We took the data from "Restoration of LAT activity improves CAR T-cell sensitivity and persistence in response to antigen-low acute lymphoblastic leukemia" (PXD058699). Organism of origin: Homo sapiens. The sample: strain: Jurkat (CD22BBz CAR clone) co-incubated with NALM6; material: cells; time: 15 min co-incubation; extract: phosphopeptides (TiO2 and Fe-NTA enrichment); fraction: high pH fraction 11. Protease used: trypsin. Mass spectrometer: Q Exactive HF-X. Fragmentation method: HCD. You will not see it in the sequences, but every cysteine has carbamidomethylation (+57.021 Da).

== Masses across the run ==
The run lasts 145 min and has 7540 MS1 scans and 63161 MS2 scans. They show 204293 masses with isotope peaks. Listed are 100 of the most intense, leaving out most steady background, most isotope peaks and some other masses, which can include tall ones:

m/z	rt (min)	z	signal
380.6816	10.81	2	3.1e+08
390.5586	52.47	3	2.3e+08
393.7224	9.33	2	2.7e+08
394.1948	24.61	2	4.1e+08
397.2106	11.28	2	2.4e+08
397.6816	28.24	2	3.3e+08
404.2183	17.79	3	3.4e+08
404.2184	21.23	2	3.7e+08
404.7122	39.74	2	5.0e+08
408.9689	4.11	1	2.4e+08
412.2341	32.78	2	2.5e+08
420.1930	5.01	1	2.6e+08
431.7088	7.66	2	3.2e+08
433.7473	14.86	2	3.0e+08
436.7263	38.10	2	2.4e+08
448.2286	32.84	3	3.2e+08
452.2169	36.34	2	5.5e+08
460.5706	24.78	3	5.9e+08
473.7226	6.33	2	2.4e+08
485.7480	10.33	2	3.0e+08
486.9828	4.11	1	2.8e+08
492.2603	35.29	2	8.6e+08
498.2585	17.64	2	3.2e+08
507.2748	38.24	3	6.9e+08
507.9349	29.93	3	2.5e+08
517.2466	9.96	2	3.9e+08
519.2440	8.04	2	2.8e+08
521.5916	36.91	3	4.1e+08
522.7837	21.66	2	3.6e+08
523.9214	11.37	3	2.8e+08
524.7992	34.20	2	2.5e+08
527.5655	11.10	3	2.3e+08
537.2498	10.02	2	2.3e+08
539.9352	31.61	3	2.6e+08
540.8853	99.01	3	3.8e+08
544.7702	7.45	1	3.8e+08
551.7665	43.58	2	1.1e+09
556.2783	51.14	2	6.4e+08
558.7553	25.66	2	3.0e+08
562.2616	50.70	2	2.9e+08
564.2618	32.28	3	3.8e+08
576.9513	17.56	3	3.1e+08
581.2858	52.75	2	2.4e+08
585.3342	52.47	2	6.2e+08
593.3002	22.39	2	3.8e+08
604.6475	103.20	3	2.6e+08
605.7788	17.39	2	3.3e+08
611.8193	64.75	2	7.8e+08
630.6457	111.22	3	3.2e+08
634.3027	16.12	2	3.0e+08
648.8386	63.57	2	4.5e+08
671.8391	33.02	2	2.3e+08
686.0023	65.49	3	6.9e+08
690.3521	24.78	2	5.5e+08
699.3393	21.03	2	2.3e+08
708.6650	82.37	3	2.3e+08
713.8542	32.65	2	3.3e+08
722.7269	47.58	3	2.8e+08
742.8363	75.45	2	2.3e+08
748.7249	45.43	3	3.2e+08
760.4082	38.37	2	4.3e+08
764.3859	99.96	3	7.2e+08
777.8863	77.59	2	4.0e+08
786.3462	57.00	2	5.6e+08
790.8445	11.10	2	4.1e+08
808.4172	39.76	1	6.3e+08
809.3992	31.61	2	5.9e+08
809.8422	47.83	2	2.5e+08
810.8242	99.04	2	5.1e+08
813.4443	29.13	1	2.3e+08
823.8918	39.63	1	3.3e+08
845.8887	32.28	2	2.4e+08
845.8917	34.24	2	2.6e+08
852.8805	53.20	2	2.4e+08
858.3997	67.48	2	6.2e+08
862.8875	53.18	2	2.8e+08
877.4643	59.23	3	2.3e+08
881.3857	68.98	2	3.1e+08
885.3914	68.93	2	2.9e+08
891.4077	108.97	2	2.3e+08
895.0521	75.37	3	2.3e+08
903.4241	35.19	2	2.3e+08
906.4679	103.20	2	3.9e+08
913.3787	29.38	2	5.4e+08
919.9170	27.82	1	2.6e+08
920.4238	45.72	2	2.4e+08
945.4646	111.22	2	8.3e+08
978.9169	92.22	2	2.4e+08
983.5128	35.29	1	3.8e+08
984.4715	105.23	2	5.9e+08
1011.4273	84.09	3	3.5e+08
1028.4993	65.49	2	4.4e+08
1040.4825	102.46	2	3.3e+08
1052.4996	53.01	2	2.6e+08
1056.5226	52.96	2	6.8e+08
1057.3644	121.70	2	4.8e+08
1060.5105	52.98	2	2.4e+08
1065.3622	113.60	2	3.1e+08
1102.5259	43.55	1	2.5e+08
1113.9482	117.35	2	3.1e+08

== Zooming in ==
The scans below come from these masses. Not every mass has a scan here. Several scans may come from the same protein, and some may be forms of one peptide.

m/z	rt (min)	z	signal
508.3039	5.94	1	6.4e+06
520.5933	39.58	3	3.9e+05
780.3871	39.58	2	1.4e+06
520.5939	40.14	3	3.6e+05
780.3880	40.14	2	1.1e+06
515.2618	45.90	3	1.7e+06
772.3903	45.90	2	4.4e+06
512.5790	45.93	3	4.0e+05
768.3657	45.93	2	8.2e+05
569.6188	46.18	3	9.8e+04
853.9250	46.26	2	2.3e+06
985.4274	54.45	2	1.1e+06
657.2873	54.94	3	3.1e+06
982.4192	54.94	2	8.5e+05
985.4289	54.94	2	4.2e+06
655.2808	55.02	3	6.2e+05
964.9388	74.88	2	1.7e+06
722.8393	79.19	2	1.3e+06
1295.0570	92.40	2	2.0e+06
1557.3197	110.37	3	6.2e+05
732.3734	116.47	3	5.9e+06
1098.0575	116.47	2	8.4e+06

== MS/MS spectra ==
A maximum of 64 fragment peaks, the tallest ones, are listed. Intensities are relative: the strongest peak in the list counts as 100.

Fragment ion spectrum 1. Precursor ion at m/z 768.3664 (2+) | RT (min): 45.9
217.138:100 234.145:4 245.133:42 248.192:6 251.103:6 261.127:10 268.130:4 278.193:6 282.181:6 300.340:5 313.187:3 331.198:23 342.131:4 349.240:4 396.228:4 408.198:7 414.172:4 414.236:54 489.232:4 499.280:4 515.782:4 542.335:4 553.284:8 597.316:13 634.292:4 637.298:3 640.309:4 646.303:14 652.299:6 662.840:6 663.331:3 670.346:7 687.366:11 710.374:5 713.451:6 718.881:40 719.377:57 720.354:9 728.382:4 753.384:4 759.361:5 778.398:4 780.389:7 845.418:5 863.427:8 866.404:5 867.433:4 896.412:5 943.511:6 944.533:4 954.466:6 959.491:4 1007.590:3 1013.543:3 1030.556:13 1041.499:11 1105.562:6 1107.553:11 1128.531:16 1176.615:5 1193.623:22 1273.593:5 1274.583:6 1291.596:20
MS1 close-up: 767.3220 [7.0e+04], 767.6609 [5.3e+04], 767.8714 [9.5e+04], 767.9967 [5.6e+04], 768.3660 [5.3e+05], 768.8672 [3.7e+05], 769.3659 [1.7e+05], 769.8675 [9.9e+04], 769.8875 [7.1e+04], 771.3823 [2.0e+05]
Rank 1: MIYSSSNLKT(+79.97)PSK
Reliability: near certain
Ions assigned:
217.138 a2
719.377 precursor-98^2
414.236 y4-98
245.133 b2
331.198 y3
1193.623 y11-98
1291.596 y11
1128.531 y10
646.303 y11^2
597.316 y11-98^2
1030.556 y10-98
1041.499 y9
1107.553 b10-98
408.198 b3
954.466 y8
251.103 internal YS
943.511 y9-98
1274.583 y11-17
759.361 precursor-18^2
896.412 b8
1273.593 y11-18
640.309 y5
515.782 y10-98^2
753.384 y6
234.145 y2
542.335 y5-98
867.433 y7
313.187 y3-18
637.298 y11-18^2

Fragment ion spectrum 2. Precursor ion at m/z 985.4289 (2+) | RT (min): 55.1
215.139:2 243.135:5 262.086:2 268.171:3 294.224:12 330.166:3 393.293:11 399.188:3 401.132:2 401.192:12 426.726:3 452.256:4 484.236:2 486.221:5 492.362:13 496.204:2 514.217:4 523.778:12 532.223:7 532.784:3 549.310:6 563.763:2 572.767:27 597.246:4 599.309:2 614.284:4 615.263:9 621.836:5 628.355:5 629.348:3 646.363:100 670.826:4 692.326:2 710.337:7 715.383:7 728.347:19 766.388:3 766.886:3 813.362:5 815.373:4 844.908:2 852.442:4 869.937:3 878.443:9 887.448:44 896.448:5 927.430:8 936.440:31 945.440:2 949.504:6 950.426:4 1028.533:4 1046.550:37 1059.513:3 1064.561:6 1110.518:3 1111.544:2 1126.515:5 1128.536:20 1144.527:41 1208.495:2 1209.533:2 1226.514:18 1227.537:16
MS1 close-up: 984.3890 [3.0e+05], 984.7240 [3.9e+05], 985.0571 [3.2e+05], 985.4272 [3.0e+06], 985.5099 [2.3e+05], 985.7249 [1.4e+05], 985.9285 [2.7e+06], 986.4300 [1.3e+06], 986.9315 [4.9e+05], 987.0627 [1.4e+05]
Rank 1: LESSDLT(+79.97)PPHS(+79.97)PPPSSR(+6.02)
Reliability: near certain
Ions assigned:
646.363 y6
1144.527 y10
1046.550 y10-98
936.440 precursor-98^2
572.767 y10^2
728.347 b7-98
1226.514 b11-98
523.778 y10-98^2
532.223 b5
715.383 y7-98
549.310 y5
949.504 y9-98
813.362 y7
1126.515 y10-18
243.135 b2
628.355 y6-18
452.256 y4
815.373 y15-98^2
852.442 y8-98
514.217 b5-18
670.826 y12-98^2
950.426 y8
614.284 y11-98^2
426.726 y8-98^2
399.188 b4-18
268.171 y2
1059.513 b10-98
330.166 b3
215.139 a2
563.763 y10-18^2

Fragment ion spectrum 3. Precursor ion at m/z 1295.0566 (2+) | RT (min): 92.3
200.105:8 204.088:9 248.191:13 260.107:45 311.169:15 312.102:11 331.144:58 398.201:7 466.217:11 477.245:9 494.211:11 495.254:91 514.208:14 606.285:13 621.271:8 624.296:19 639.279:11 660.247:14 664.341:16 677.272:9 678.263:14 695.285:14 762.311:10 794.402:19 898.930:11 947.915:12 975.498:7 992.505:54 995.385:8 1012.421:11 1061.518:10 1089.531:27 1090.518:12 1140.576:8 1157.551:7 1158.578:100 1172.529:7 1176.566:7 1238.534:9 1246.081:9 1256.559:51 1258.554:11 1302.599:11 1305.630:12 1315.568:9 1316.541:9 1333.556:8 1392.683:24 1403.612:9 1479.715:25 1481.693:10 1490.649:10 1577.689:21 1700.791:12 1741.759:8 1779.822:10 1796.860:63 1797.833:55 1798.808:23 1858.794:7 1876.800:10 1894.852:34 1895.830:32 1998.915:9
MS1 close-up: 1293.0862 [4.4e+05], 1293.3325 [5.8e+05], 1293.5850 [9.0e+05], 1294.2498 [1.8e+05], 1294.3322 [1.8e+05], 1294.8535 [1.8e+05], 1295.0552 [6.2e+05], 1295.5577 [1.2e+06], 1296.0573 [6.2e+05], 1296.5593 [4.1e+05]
Rank 1: MQAYSNPGYSSFPS(+79.97)PTGLEPSCK(+4.03)
Reliability: near certain
Ions assigned:
1158.578 y11-98
495.254 y4
1796.860 y17-98
331.144 b3
992.505 y9
1256.559 y11
260.107 b2
1479.715 y14-98
1392.683 y13-98
1577.689 y14
794.402 y7
624.296 y5
311.169 y2
678.263 b6-17
695.285 b6
606.285 y5-18
947.915 y17^2
494.211 b4
898.930 y17-98^2
639.279 internal PGYSSF
1012.421 b9
1490.649 y13
1061.518 y10-98
1876.800 y17-18
477.245 y4-18
1238.534 y11-18
677.272 b6-18
1403.612 y12
995.385 b9-17
1333.556 b12
200.105 internal QA
398.201 y3

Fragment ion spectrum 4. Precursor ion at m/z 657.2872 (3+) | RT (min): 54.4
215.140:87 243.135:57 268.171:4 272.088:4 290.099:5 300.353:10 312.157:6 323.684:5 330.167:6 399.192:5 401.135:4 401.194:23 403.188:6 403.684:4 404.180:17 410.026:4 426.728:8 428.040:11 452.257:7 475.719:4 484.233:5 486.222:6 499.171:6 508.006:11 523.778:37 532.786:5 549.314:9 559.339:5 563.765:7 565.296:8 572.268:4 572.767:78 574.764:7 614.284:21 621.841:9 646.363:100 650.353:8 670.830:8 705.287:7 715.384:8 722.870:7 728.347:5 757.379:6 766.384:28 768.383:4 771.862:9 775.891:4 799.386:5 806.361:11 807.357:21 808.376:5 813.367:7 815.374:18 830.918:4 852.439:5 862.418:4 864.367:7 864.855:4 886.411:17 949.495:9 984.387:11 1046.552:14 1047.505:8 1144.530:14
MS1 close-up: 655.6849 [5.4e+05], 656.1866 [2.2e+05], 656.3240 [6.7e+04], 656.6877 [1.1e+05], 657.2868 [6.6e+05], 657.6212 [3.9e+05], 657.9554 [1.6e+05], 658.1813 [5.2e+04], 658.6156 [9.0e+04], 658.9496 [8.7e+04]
The same neutral mass as scan 2, at another charge. Shared peaks include scan 2's b3, y2, y4, y5, y6, y7, y10 and y10^2.
Rank 1: LESSDLT(+79.97)PPHS(+79.97)PPPSSR(+6.02)
Reliability: near certain
Ions assigned:
646.363 y6
215.140 a2
572.767 y10^2
243.135 b2
523.778 y10-98^2
614.284 y11-98^2
815.374 y15-98^2
1144.530 y10
1046.552 y10-98
549.314 y5
949.495 y9-98
771.862 y14-98^2
715.384 y7-98
670.830 y12-98^2
426.728 y8-98^2
563.765 y10-18^2
452.257 y4
864.367 y15^2
813.367 y7
312.157 b3-18
499.171 internal PPHS(+79.97)
330.167 b3
290.099 internal SSD
399.192 b4-18
323.684 y6^2
852.439 y8-98
728.347 b7-98
272.088 internal SSD-18
268.171 y2
475.719 y8^2

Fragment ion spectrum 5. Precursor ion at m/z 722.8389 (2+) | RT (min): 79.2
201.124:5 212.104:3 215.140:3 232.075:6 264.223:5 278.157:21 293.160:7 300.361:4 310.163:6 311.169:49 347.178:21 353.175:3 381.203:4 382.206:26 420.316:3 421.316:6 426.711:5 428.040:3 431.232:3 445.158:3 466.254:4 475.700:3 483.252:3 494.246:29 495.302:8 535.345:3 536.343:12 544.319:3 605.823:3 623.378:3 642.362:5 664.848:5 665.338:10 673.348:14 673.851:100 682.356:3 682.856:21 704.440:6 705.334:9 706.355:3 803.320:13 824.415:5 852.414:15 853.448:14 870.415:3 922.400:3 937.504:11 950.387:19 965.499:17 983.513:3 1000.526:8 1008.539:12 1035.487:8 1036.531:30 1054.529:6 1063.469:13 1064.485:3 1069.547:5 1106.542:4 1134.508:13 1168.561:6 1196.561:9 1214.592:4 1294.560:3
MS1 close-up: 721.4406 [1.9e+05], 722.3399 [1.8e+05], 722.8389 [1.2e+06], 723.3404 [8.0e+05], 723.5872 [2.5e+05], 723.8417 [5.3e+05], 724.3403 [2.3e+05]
Rank 1: R(+6.02)DS(+79.97)FPNFLACK(+4.03)
Reliability: near certain
Ions assigned:
673.851 precursor-98^2
311.169 y2
1036.531 b9-98
494.246 b4-98
382.206 y3
278.157 b2
347.178 b3-98
950.387 b7
965.499 b8-98
852.414 b7-98
853.448 y7
803.320 b6
1063.469 b8
1134.508 b9
705.334 b6-98
1196.561 b10-98
1000.526 y8
293.160 y2-18
232.075 internal AC
642.362 y5
426.711 b7-98^2
1069.547 y9-98
475.700 b7^2
353.175 b6-98^2
922.400 a7
483.252 b8-98^2
445.158 b3
212.104 internal PN

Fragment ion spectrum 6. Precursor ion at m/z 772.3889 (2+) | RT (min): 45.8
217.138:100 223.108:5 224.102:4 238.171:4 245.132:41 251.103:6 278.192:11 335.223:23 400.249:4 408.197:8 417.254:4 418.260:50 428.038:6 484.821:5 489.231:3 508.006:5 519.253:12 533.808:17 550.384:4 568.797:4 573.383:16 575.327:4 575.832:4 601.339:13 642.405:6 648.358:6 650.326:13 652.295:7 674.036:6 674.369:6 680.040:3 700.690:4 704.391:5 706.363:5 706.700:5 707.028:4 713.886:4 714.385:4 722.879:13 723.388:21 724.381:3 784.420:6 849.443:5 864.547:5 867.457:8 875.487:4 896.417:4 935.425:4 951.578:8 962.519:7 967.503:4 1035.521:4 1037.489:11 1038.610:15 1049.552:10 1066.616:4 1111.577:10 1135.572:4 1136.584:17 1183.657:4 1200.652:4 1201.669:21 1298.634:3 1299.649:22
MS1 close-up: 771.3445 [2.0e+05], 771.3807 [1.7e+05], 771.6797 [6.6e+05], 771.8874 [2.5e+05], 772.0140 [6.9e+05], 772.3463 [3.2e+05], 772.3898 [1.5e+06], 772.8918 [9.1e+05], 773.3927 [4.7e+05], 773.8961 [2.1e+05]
Relative to scan 1, this peptide measures about 8.05 Da heavier. The peaks in common include scan 1's b2, b3 and b8. Shifted by that mass: that scan's y5 to 648.358, y7 to 875.487, y8 to 962.519, y9 to 1049.552, y10 to 1136.584.
Rank 1: MIYSSSNLK(+4.03)T(+79.97)PSK(+4.03)
Reliability: near certain
Ions assigned:
217.138 a2
418.260 y4-98
245.132 b2
335.223 y3
1299.649 y11
1201.669 y11-98
1136.584 y10
1038.610 y10-98
601.339 y11-98^2
650.326 y11^2
1049.552 y9
1111.577 b10-98
408.197 b3
951.578 y9-98
962.519 y8
251.103 internal YS
648.358 y5
864.547 y8-98
223.108 internal YS-28
896.417 b8
550.384 y5-98
875.487 y7
568.797 y10^2
238.171 y2

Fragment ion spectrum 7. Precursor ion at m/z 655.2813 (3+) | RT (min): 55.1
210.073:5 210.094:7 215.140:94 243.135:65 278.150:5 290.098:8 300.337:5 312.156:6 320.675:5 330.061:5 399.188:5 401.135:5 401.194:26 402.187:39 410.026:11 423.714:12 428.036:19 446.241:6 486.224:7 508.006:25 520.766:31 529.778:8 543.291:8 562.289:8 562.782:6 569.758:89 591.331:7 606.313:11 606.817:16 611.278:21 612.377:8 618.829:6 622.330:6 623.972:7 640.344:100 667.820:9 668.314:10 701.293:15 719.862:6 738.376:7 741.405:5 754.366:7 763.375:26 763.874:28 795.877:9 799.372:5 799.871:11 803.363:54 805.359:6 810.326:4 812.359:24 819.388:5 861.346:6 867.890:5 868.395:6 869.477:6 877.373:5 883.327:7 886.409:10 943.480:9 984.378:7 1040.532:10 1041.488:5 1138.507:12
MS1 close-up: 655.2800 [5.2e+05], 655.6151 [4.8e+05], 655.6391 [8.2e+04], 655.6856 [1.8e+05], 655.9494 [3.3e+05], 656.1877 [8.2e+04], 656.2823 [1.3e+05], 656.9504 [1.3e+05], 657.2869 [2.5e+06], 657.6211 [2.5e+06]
Relative to scan 4, the neutral mass is about 6.02 Da lighter. Shared peaks include scan 4's b2. Shifted by that mass, divided by the ion's charge: scan 4's y4 to 446.241, y5 to 543.291, y6 to 640.344, y6^2 to 320.675, y10 to 1138.507.
Rank 1: LESSDLT(+79.97)PPHS(+79.97)PPPSSR
Reliability: near certain
Ions assigned:
640.344 y6
215.140 a2
569.758 y10^2
243.135 b2
520.766 y10-98^2
812.359 y15-98^2
611.278 y11-98^2
1138.507 y10
423.714 y8-98^2
1040.532 y10-98
667.820 y12-98^2
943.480 y9-98
543.291 y5
290.098 internal SSD
861.346 y15^2
622.330 y6-18
446.241 y4
312.156 b3-18
399.188 b4-18
320.675 y6^2

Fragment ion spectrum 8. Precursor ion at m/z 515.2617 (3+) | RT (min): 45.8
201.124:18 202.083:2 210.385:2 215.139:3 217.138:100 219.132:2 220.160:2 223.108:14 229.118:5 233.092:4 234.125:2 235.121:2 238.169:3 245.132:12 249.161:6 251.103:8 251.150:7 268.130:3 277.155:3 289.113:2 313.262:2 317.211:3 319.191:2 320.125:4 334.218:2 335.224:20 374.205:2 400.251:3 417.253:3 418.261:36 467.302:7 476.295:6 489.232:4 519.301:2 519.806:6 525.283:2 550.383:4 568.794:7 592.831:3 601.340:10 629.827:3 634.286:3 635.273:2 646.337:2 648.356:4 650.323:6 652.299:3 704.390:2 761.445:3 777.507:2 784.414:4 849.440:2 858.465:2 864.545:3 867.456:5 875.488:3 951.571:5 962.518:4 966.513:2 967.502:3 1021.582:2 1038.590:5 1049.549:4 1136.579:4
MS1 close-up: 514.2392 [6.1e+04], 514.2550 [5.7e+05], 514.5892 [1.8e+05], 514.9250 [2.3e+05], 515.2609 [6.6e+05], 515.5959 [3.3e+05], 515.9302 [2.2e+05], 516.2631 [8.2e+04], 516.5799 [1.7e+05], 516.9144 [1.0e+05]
Same neutral mass as scan 6, at another charge and at about the same time. The peaks in common include that scan's y3, y5, y7, y8, y9, y10, y10^2 and y11^2.
Rank 1: MIYSSSNLK(+4.03)T(+79.97)PSK(+4.03)
Reliability: near certain
Ions assigned:
217.138 a2
418.261 y4-98
335.224 y3
223.108 internal YS-28
245.132 b2
601.340 y11-98^2
251.103 internal YS
568.794 y10^2
249.161 internal IY-28
650.323 y11^2
519.806 y10-98^2
476.295 y9-98^2
951.571 y9-98
1038.590 y10-98
1136.579 y10
648.356 y5
550.383 y5-98
1049.549 y9
233.092 internal YS-18
962.518 y8
864.545 y8-98
875.488 y7
238.169 y2
277.155 internal IY
761.445 y6
317.211 y3-18
525.283 y9^2
289.113 internal SSN
777.507 y7-98
220.160 y2-18
202.083 internal SN
858.465 y7-17

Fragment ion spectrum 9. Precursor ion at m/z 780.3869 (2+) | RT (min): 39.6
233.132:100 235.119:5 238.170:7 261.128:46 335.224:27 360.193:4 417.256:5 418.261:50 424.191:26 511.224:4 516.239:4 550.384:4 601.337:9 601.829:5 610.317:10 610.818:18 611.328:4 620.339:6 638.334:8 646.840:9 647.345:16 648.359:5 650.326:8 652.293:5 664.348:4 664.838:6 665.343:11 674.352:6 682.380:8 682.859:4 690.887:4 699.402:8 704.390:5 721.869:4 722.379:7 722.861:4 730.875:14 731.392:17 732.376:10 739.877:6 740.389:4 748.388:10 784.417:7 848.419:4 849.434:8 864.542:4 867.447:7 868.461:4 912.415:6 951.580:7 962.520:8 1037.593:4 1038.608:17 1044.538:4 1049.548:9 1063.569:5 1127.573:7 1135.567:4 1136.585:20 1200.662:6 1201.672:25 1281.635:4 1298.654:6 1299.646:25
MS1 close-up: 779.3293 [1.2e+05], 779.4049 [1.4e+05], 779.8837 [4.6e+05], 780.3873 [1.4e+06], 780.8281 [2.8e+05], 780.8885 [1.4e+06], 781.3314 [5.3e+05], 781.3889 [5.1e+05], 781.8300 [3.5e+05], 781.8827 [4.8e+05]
Against scan 8, this peptide measures about 16.00 Da heavier. The peaks in common include scan 8's y2, y3, y5, y8, y9, y10 and y11^2. Shifted by that mass: scan 8's b2 to 261.128.
Rank 1: M(+15.99)IYSSSNLK(+4.03)T(+79.97)PSK(+4.03)
Reliability: near certain
Ions assigned:
233.132 a2
418.261 y4-98
261.128 b2
335.224 y3
424.191 b3
1201.672 y11-98
1299.646 y11
1136.585 y10
1038.608 y10-98
731.392 precursor-98^2
748.388 precursor-64^2
601.337 y11-98^2
1049.548 y9
650.326 y11^2
962.520 y8
238.170 y2
951.580 y9-98
1127.573 b10-98
912.415 b8
648.359 y5
1281.635 y11-18
1044.538 b9
360.193 b3-64
516.239 y4
550.384 y5-98
864.542 y8-98
848.419 b8-64
511.224 b4

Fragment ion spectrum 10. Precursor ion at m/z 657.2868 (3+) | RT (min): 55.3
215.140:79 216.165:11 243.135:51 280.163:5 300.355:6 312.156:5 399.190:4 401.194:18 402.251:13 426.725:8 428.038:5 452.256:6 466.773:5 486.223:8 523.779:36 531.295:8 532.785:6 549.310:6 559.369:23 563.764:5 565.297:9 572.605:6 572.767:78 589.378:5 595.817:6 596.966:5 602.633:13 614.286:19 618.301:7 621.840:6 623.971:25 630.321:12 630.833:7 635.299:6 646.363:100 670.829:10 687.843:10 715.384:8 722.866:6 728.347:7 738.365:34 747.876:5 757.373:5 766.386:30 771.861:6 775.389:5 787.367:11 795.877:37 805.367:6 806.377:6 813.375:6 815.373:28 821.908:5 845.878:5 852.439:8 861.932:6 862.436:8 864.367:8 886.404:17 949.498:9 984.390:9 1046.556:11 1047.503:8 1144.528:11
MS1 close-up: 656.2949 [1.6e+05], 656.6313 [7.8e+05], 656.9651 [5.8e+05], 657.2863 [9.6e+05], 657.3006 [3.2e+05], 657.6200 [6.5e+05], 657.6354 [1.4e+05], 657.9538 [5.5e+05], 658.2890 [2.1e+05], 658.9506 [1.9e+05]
The same precursor as scan 4. The peaks in common include scan 4's b2, y4, y5, y6, y10, y10^2 and y15^2.
Rank 1: LESSDLT(+79.97)PPHS(+79.97)PPPSSR(+6.02)
Reliability: near certain
Ions assigned:
646.363 y6
215.140 a2
572.767 y10^2
243.135 b2
523.779 y10-98^2
815.373 y15-98^2
614.286 y11-98^2
1046.556 y10-98
1144.528 y10
670.829 y12-98^2
949.498 y9-98
715.384 y7-98
531.295 y5-18
864.367 y15^2
426.725 y8-98^2
852.439 y8-98
728.347 b7-98
771.861 y14-98^2
452.256 y4
549.310 y5
312.156 b3-18
563.764 y10-18^2
399.190 b4-18

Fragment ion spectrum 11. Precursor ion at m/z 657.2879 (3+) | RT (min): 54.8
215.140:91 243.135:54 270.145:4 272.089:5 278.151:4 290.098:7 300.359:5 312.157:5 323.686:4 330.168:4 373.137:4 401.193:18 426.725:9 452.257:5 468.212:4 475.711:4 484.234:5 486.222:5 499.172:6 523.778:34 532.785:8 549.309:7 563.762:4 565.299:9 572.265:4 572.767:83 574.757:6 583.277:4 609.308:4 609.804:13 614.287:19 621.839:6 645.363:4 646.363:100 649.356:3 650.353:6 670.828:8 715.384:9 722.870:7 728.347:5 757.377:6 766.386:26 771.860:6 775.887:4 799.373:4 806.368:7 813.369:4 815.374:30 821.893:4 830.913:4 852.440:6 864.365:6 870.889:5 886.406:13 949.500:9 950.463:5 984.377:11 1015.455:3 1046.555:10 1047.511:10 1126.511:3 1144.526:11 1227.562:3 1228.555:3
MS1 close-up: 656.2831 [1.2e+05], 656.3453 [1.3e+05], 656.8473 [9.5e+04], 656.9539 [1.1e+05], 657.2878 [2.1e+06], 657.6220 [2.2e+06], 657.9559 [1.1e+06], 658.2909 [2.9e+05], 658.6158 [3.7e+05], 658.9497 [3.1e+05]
The same neutral mass as scan 2, at another charge and at about the same time. Shared peaks include that scan's b2, b3, y4, y5, y6, y7, y10 and y10^2.
Rank 1: LESSDLT(+79.97)PPHS(+79.97)PPPSSR(+6.02)
Reliability: near certain
Ions assigned:
646.363 y6
215.140 a2
572.767 y10^2
243.135 b2
523.778 y10-98^2
815.374 y15-98^2
614.287 y11-98^2
1144.526 y10
1046.555 y10-98
426.725 y8-98^2
715.384 y7-98
949.500 y9-98
670.828 y12-98^2
549.309 y5
290.098 internal SSD
771.860 y14-98^2
499.172 internal PPHS(+79.97)
852.440 y8-98
864.365 y15^2
728.347 b7-98
452.257 y4
312.157 b3-18
272.089 internal SSD-18
563.762 y10-18^2
813.369 y7
323.686 y6^2
475.711 y8^2
330.168 b3
1126.511 y10-18
1228.555 y11-98 13C
1227.562 y11-98

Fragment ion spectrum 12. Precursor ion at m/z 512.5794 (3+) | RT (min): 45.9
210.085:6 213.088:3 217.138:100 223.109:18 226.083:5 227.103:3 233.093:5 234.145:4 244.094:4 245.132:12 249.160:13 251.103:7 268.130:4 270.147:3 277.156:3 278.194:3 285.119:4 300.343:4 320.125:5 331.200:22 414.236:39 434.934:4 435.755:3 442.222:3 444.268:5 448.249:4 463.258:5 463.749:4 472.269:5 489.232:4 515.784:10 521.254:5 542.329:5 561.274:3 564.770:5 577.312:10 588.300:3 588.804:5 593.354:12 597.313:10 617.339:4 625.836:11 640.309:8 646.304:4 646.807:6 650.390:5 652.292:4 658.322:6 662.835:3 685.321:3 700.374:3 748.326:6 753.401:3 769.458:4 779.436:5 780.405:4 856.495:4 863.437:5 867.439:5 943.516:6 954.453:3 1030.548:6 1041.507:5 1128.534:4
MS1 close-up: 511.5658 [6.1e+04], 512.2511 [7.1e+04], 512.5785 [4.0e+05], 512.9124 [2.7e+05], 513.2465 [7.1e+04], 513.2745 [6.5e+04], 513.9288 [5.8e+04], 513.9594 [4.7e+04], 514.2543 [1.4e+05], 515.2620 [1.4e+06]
The same neutral mass as scan 1, at another charge and at about the same time. Recurring here: that scan's y2, y3, y5, y6, y7, y9, y10 and y11^2.
Rank 1: MIYSSSNLKT(+79.97)PSK
Reliability: near certain
Ions assigned:
217.138 a2
414.236 y4-98
331.200 y3
223.109 internal YS-28
249.160 internal IY-28
245.132 b2
515.784 y10-98^2
597.313 y11-98^2
640.309 y5
251.103 internal YS
1030.548 y10-98
646.807 y11^2 13C
943.516 y9-98
1041.507 y9
472.269 y9-98^2
521.254 y9^2
867.439 y7
542.329 y5-98
233.093 internal YS-18
564.770 y10^2
769.458 y7-98
856.495 y8-98
234.145 y2
1128.534 y10
646.304 y11^2
277.156 internal IY
753.401 y6

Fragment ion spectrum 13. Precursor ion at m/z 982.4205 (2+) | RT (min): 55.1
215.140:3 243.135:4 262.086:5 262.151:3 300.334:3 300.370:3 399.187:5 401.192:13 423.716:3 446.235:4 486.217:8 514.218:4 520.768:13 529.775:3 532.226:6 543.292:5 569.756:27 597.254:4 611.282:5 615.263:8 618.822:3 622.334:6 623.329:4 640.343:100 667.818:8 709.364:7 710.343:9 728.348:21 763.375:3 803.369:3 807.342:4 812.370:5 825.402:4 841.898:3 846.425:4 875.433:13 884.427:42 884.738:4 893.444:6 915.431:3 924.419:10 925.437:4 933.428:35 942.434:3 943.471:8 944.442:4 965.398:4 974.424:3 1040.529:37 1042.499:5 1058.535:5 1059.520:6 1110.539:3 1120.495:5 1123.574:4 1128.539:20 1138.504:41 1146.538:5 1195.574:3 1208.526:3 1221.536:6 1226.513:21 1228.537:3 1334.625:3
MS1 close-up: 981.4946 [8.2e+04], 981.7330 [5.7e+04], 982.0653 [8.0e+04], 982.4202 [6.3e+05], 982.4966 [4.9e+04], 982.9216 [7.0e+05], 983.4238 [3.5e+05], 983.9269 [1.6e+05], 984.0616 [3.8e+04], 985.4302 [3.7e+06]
The same neutral mass as scan 7, at another charge and at about the same time. Recurring here: that scan's b2, y4, y5, y6, y10 and y10^2.
Rank 1: LESSDLT(+79.97)PPHS(+79.97)PPPSSR
Reliability: near certain
Ions assigned:
640.343 y6
1138.504 y10
1040.529 y10-98
933.428 precursor-98^2
569.756 y10^2
728.348 b7-98
1226.513 b11-98
520.768 y10-98^2
943.471 y9-98
667.818 y12-98^2
709.364 y7-98
1221.536 y11-98
622.334 y6-18
1059.520 b10-98
532.226 b5
543.292 y5
812.370 y15-98^2
399.187 b4-18
1120.495 y10-18
611.282 y11-98^2
807.342 y7
243.135 b2
825.402 b8-98
514.218 b5-18
846.425 y8-98
446.235 y4
215.140 a2
262.151 y2
1334.625 y12-98
423.716 y8-98^2

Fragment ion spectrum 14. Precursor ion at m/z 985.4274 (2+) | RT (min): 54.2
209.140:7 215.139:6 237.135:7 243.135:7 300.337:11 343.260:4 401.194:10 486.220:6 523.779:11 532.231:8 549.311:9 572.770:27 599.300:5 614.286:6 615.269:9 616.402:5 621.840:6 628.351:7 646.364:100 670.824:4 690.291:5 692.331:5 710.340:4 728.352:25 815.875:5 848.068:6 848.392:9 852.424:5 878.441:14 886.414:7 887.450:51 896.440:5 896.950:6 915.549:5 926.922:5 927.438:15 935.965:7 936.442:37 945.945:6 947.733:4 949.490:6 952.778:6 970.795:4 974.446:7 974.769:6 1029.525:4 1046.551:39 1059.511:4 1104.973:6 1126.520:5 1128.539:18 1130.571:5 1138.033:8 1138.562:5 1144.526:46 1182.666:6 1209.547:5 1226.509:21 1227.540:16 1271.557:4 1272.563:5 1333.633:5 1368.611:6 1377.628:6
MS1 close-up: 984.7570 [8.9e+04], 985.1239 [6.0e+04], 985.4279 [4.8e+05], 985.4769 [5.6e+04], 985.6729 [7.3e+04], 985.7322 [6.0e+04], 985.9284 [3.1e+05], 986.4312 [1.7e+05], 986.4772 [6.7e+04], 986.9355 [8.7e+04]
Same neutral mass as scan 4, in a different charge state and at about the same time. Recurring here: that scan's b2, y5, y6, y10 and y10^2.
Rank 1: LESSDLT(+79.97)PPHS(+79.97)PPPSSR(+6.02)
Reliability: near certain
Ions assigned:
646.364 y6
1144.526 y10
1046.551 y10-98
936.442 precursor-98^2
572.770 y10^2
728.352 b7-98
1226.509 b11-98
523.779 y10-98^2
549.311 y5
532.231 b5
243.135 b2
628.351 y6-18
949.490 y9-98
614.286 y11-98^2
215.139 a2
1126.520 y10-18
670.824 y12-98^2
1059.511 b10-98

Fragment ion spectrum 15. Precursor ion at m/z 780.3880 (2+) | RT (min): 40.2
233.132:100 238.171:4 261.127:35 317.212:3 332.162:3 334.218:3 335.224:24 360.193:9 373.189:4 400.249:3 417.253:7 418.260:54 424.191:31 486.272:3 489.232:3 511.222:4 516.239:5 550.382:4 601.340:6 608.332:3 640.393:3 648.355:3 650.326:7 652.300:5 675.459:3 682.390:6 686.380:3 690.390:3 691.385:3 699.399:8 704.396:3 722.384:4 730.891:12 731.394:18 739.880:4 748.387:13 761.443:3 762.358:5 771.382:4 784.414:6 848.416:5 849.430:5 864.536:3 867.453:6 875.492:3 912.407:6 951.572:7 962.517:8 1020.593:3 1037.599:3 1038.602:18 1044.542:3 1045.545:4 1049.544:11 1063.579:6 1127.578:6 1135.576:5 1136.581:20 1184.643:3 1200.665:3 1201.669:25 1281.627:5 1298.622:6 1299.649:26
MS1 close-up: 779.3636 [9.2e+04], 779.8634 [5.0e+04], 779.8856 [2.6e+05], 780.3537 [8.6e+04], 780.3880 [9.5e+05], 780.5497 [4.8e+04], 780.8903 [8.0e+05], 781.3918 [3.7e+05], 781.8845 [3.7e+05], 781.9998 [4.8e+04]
Same precursor as scan 9. Recurring here: scan 9's y3, y4, y5, y8, y9, y10, y11 and y11^2.
Rank 1: M(+15.99)IYSSSNLK(+4.03)T(+79.97)PSK(+4.03)
Reliability: near certain
Ions assigned:
233.132 a2
418.260 y4-98
261.127 b2
424.191 b3
1299.649 y11
1201.669 y11-98
335.224 y3
1136.581 y10
731.394 precursor-98^2
1038.602 y10-98
748.387 precursor-64^2
1049.544 y9
360.193 b3-64
962.517 y8
650.326 y11^2
951.572 y9-98
912.407 b8
1127.578 b10-98
601.340 y11-98^2
516.239 y4
1281.627 y11-18
848.416 b8-64
771.382 precursor-18^2
511.222 b4
550.382 y5-98
238.171 y2
761.443 y6
864.536 y8-98
648.355 y5
317.212 y3-18
875.492 y7
1044.542 b9

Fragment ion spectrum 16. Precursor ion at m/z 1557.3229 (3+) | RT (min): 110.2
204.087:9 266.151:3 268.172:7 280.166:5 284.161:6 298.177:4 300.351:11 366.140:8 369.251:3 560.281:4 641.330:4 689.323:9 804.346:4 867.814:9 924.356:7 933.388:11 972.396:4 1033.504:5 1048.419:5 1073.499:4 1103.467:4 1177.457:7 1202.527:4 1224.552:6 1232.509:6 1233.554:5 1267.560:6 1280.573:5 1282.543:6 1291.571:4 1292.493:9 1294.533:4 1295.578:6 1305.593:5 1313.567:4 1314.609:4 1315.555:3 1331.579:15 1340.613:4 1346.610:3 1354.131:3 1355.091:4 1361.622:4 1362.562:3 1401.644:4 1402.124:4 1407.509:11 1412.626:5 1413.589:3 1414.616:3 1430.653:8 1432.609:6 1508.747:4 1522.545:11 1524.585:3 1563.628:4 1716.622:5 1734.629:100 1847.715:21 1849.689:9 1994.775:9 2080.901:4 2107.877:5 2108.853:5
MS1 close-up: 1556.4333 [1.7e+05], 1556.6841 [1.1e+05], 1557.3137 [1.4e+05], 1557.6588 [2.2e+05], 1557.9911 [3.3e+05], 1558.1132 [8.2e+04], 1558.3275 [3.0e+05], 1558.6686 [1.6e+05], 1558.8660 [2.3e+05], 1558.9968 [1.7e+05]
Rank 1: VPSISTETEEEEVK(+4.03)EEETETS(+79.97)DLFLPDDDDEDEDEYESR(+6.02)
Reliability: toss-up
Other contenders: VPSISTETEEEEVK(+4.03)EEET(+79.97)ETSDLFLPDDDDEDEDEYESR(+6.02) (long shot); VPSISTETEEEEVK(+4.03)EEETET(+79.97)SDLFLPDDDDEDEDEYESR(+6.02) (long shot)
The fragments leave the site open.
Ions assigned under the best match:
1734.629 y14
1847.715 y15
1331.579 b12
933.388 y7
1407.509 y11
1522.545 y12
689.323 y5
1994.775 y16
1292.493 y10
867.814 y14^2
1430.653 b13
268.172 y2
924.356 y15^2
1177.457 y9
284.161 b3
1716.622 y14-18
280.166 internal PSI-18
1412.626 b13-18
1048.419 y8
2107.877 y17
1073.499 b10
560.281 y4
1313.567 b12-18
804.346 y6
1202.527 b11
298.177 internal PSI
266.151 b3-18

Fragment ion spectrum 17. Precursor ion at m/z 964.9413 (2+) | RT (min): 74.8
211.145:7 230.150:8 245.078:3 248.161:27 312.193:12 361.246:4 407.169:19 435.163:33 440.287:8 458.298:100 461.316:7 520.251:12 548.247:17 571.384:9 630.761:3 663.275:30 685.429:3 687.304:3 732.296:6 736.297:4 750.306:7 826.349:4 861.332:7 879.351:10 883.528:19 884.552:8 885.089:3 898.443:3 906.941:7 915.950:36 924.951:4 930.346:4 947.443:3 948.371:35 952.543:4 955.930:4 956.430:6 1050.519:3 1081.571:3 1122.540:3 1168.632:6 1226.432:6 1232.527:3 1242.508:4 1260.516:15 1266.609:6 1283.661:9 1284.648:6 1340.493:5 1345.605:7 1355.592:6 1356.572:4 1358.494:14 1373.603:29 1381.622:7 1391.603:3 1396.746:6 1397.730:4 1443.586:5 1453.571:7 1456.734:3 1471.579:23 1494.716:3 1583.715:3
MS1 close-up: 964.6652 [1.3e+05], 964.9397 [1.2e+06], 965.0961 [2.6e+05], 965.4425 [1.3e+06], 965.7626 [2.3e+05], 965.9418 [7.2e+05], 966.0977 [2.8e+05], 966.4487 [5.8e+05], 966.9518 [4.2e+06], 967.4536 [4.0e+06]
Rank 1: (-17.03)-QEGHLDSES(+79.97)PTNIPLTK
Reliability: near certain
Ions assigned:
458.298 y4
915.950 precursor-98^2
948.371 b9-98
435.163 b4
663.275 b6
1373.603 b13-98
248.161 y2
1471.579 b13
407.169 a4
883.528 y8
548.247 b5
1260.516 b12-98
1358.494 b12
520.251 a5
312.193 internal PLT
879.351 b8
571.384 y5
1283.661 y12-98
440.287 y4-18
230.150 y2-18
211.145 internal IP
750.306 b7
861.332 b8-18
1453.571 b13-18
1381.622 y12
956.430 precursor-17^2
1266.609 y11
1226.432 b11-18
732.296 b7-18
1396.746 y13-98
1168.632 y11-98
1340.493 b12-18
1443.586 a13
361.246 y3
955.930 precursor-18^2
736.297 b13^2
952.543 y9-98
687.304 b13-98^2
685.429 y6
1050.519 y9
1494.716 y13
630.761 b12-98^2

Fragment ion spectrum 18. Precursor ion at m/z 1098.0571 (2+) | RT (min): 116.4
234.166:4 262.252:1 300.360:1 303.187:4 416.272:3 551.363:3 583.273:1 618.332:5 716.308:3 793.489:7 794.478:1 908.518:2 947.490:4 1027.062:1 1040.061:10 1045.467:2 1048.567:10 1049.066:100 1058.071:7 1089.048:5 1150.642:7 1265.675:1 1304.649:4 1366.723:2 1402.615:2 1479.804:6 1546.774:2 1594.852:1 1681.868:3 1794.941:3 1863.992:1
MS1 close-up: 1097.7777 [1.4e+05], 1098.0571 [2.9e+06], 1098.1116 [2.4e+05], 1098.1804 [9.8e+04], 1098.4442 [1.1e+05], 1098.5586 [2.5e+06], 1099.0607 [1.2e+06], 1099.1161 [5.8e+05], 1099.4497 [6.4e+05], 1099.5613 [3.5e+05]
Rank 1: R(+6.02)AS(+79.97)LSDLTDLEDIEGLTVR(+6.02)
Reliability: near certain
Ions assigned:
1049.066 precursor-98^2
1150.642 y10
793.489 y7
1479.804 y13
618.332 b6-98
1089.048 precursor-18^2
947.490 b9-98
234.166 b2
303.187 b3-98
1304.649 b12-98
416.272 b4-98
551.363 y5
1681.868 y15
1794.941 y16
716.308 b6
1045.467 b9
1402.615 b12
1366.723 y12
908.518 y8
1546.774 b14-98
1265.675 y11
583.273 b5-18

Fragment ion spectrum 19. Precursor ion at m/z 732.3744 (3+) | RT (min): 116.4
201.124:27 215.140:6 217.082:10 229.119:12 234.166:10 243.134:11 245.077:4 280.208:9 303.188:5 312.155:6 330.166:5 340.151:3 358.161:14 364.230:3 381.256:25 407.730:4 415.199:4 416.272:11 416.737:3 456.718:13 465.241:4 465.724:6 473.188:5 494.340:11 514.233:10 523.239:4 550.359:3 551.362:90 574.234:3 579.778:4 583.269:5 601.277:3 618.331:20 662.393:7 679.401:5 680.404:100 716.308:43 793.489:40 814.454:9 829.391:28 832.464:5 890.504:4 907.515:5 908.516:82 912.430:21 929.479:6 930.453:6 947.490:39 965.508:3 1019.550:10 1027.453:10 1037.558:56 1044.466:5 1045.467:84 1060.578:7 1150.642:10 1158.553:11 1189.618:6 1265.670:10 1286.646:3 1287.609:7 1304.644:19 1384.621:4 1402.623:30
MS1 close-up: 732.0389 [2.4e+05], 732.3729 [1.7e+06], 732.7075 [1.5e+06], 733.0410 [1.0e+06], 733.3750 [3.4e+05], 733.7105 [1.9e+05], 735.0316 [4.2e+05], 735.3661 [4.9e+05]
Same neutral mass as scan 18, in a different charge state and at about the same time. The peaks in common include scan 18's b6, b9, b12, y5, y7, y8, y10 and y11.
Rank 1: R(+6.02)AS(+79.97)LSDLTDLEDIEGLTVR(+6.02)
Reliability: very likely
Ions assigned:
680.404 y6
551.362 y5
1045.467 b9
908.516 y8
1037.558 y9
716.308 b6
793.489 y7
947.490 b9-98
1402.623 b12
829.391 b7
201.124 internal LS
381.256 y3
912.430 b8-18
618.331 b6-98
1304.644 b12-98
358.161 internal DLE
456.718 b8-18^2
229.119 internal DL
1158.553 b10
243.134 internal LE
416.272 b4-98
494.340 y4
1019.550 y9-18
1265.670 y11
1150.642 y10
514.233 b9-18^2
234.166 b2
1027.453 b9-18
217.082 internal TD
280.208 y2
1060.578 b10-98
662.393 y6-18
465.724 b8^2
1189.618 b11-98
312.155 internal DLT-18
215.140 internal LT
832.464 b8-98
473.188 internal DLED
303.188 b3-98
583.269 b5-18
330.166 internal DLT
245.077 internal ED
415.199 b7^2
579.778 b10^2
1384.621 b12-18
890.504 y8-18
523.239 b9^2
364.230 y3-17
340.151 internal DLE-18
601.277 b5
416.737 b8-98^2

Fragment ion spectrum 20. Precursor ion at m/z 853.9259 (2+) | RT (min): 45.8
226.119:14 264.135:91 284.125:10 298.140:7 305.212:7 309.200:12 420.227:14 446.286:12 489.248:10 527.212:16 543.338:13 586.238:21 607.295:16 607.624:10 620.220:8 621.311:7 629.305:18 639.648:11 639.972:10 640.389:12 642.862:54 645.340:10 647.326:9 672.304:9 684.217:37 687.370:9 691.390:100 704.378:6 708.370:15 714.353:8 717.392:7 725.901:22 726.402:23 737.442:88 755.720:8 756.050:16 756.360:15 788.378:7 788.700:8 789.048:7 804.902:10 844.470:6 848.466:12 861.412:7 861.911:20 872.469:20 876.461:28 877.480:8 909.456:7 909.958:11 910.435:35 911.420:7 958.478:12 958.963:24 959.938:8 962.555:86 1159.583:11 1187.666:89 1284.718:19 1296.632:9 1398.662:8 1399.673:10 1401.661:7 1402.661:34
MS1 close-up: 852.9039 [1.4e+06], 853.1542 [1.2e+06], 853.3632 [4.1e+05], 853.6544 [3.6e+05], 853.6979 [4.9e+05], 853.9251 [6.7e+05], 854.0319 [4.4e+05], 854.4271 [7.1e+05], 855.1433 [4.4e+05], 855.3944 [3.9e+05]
Rank 1: ASS(+79.97)PPPQPQPPPPPAR(+6.02)
Reliability: very likely
Other contenders: AS(+79.97)SPPPQPQPPPPPAR(+6.02) (long shot)
The fragments leave the site open.
Ions assigned under the best match:
691.390 y13^2
1187.666 y11
737.442 y7
962.555 y9
642.862 y12^2
726.402 y14-98^2 13C
725.901 y14-98^2
1284.718 y12
420.227 internal PPPQ
226.119 internal PQ
543.338 y5
446.286 y4
640.389 y6
645.340 internal PPPQPQ

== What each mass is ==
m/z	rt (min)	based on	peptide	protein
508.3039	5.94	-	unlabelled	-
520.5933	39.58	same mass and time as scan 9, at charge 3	M(+15.99)IYSSSNLK(+4.03)T(+79.97)PSK(+4.03)	RBM27
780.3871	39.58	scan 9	M(+15.99)IYSSSNLK(+4.03)T(+79.97)PSK(+4.03)	RBM27
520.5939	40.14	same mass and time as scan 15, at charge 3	M(+15.99)IYSSSNLK(+4.03)T(+79.97)PSK(+4.03)	RBM27
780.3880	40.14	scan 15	M(+15.99)IYSSSNLK(+4.03)T(+79.97)PSK(+4.03)	RBM27
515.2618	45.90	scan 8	MIYSSSNLK(+4.03)T(+79.97)PSK(+4.03)	RBM27
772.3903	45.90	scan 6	MIYSSSNLK(+4.03)T(+79.97)PSK(+4.03)	RBM27
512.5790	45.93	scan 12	MIYSSSNLKT(+79.97)PSK	RBM27
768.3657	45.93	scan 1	MIYSSSNLKT(+79.97)PSK	RBM27
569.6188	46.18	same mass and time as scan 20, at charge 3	ASS(+79.97)PPPQPQPPPPPAR(+6.02) (site uncertain)	PLEKHG2
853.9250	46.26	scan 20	ASS(+79.97)PPPQPQPPPPPAR(+6.02) (site uncertain)	PLEKHG2
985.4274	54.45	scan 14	LESSDLT(+79.97)PPHS(+79.97)PPPSSR(+6.02)	PLEKHG2
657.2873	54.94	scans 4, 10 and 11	LESSDLT(+79.97)PPHS(+79.97)PPPSSR(+6.02)	PLEKHG2
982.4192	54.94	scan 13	LESSDLT(+79.97)PPHS(+79.97)PPPSSR	PLEKHG2
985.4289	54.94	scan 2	LESSDLT(+79.97)PPHS(+79.97)PPPSSR(+6.02)	PLEKHG2
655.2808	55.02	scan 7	LESSDLT(+79.97)PPHS(+79.97)PPPSSR	PLEKHG2
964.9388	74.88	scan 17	(-17.03)-QEGHLDSES(+79.97)PTNIPLTK	PLEKHG2
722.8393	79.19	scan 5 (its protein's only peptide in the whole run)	R(+6.02)DS(+79.97)FPNFLACK(+4.03)	NDUFB7 (rests on one peptide)
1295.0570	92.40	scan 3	MQAYSNPGYSSFPS(+79.97)PTGLEPSCK(+4.03)	RFFL
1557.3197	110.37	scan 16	VPSISTETEEEEVK(+4.03)EEETETS(+79.97)DLFLPDDDDEDEDEYESR(+6.02) (site uncertain)	RBM27
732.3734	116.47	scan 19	R(+6.02)AS(+79.97)LSDLTDLEDIEGLTVR(+6.02)	RFFL
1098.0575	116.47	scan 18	R(+6.02)AS(+79.97)LSDLTDLEDIEGLTVR(+6.02)	RFFL

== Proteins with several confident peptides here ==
- Scans 1, 6, 8, 9, 12, 15 and 16: 2 peptides of RNA-binding protein 27 (RBM27, Q9P2N5). These scans cover residues 787-799 and 1018-1056 of its 1060 residues.
- Scans 2, 4, 7, 10, 11, 13, 14, 17 and 20: 3 peptides of Pleckstrin homology domain-containing family G member 2 (PLEKHG2, Q9H7P9). These scans cover residues 1041-1057, 1251-1267 and 1316-1331 of its 1386 residues.
- Scans 3, 18 and 19: 2 peptides of E3 ubiquitin-protein ligase rififylin (RFFL, Q8WZ73). These scans cover residues 26-48 and 238-256 of its 363 residues.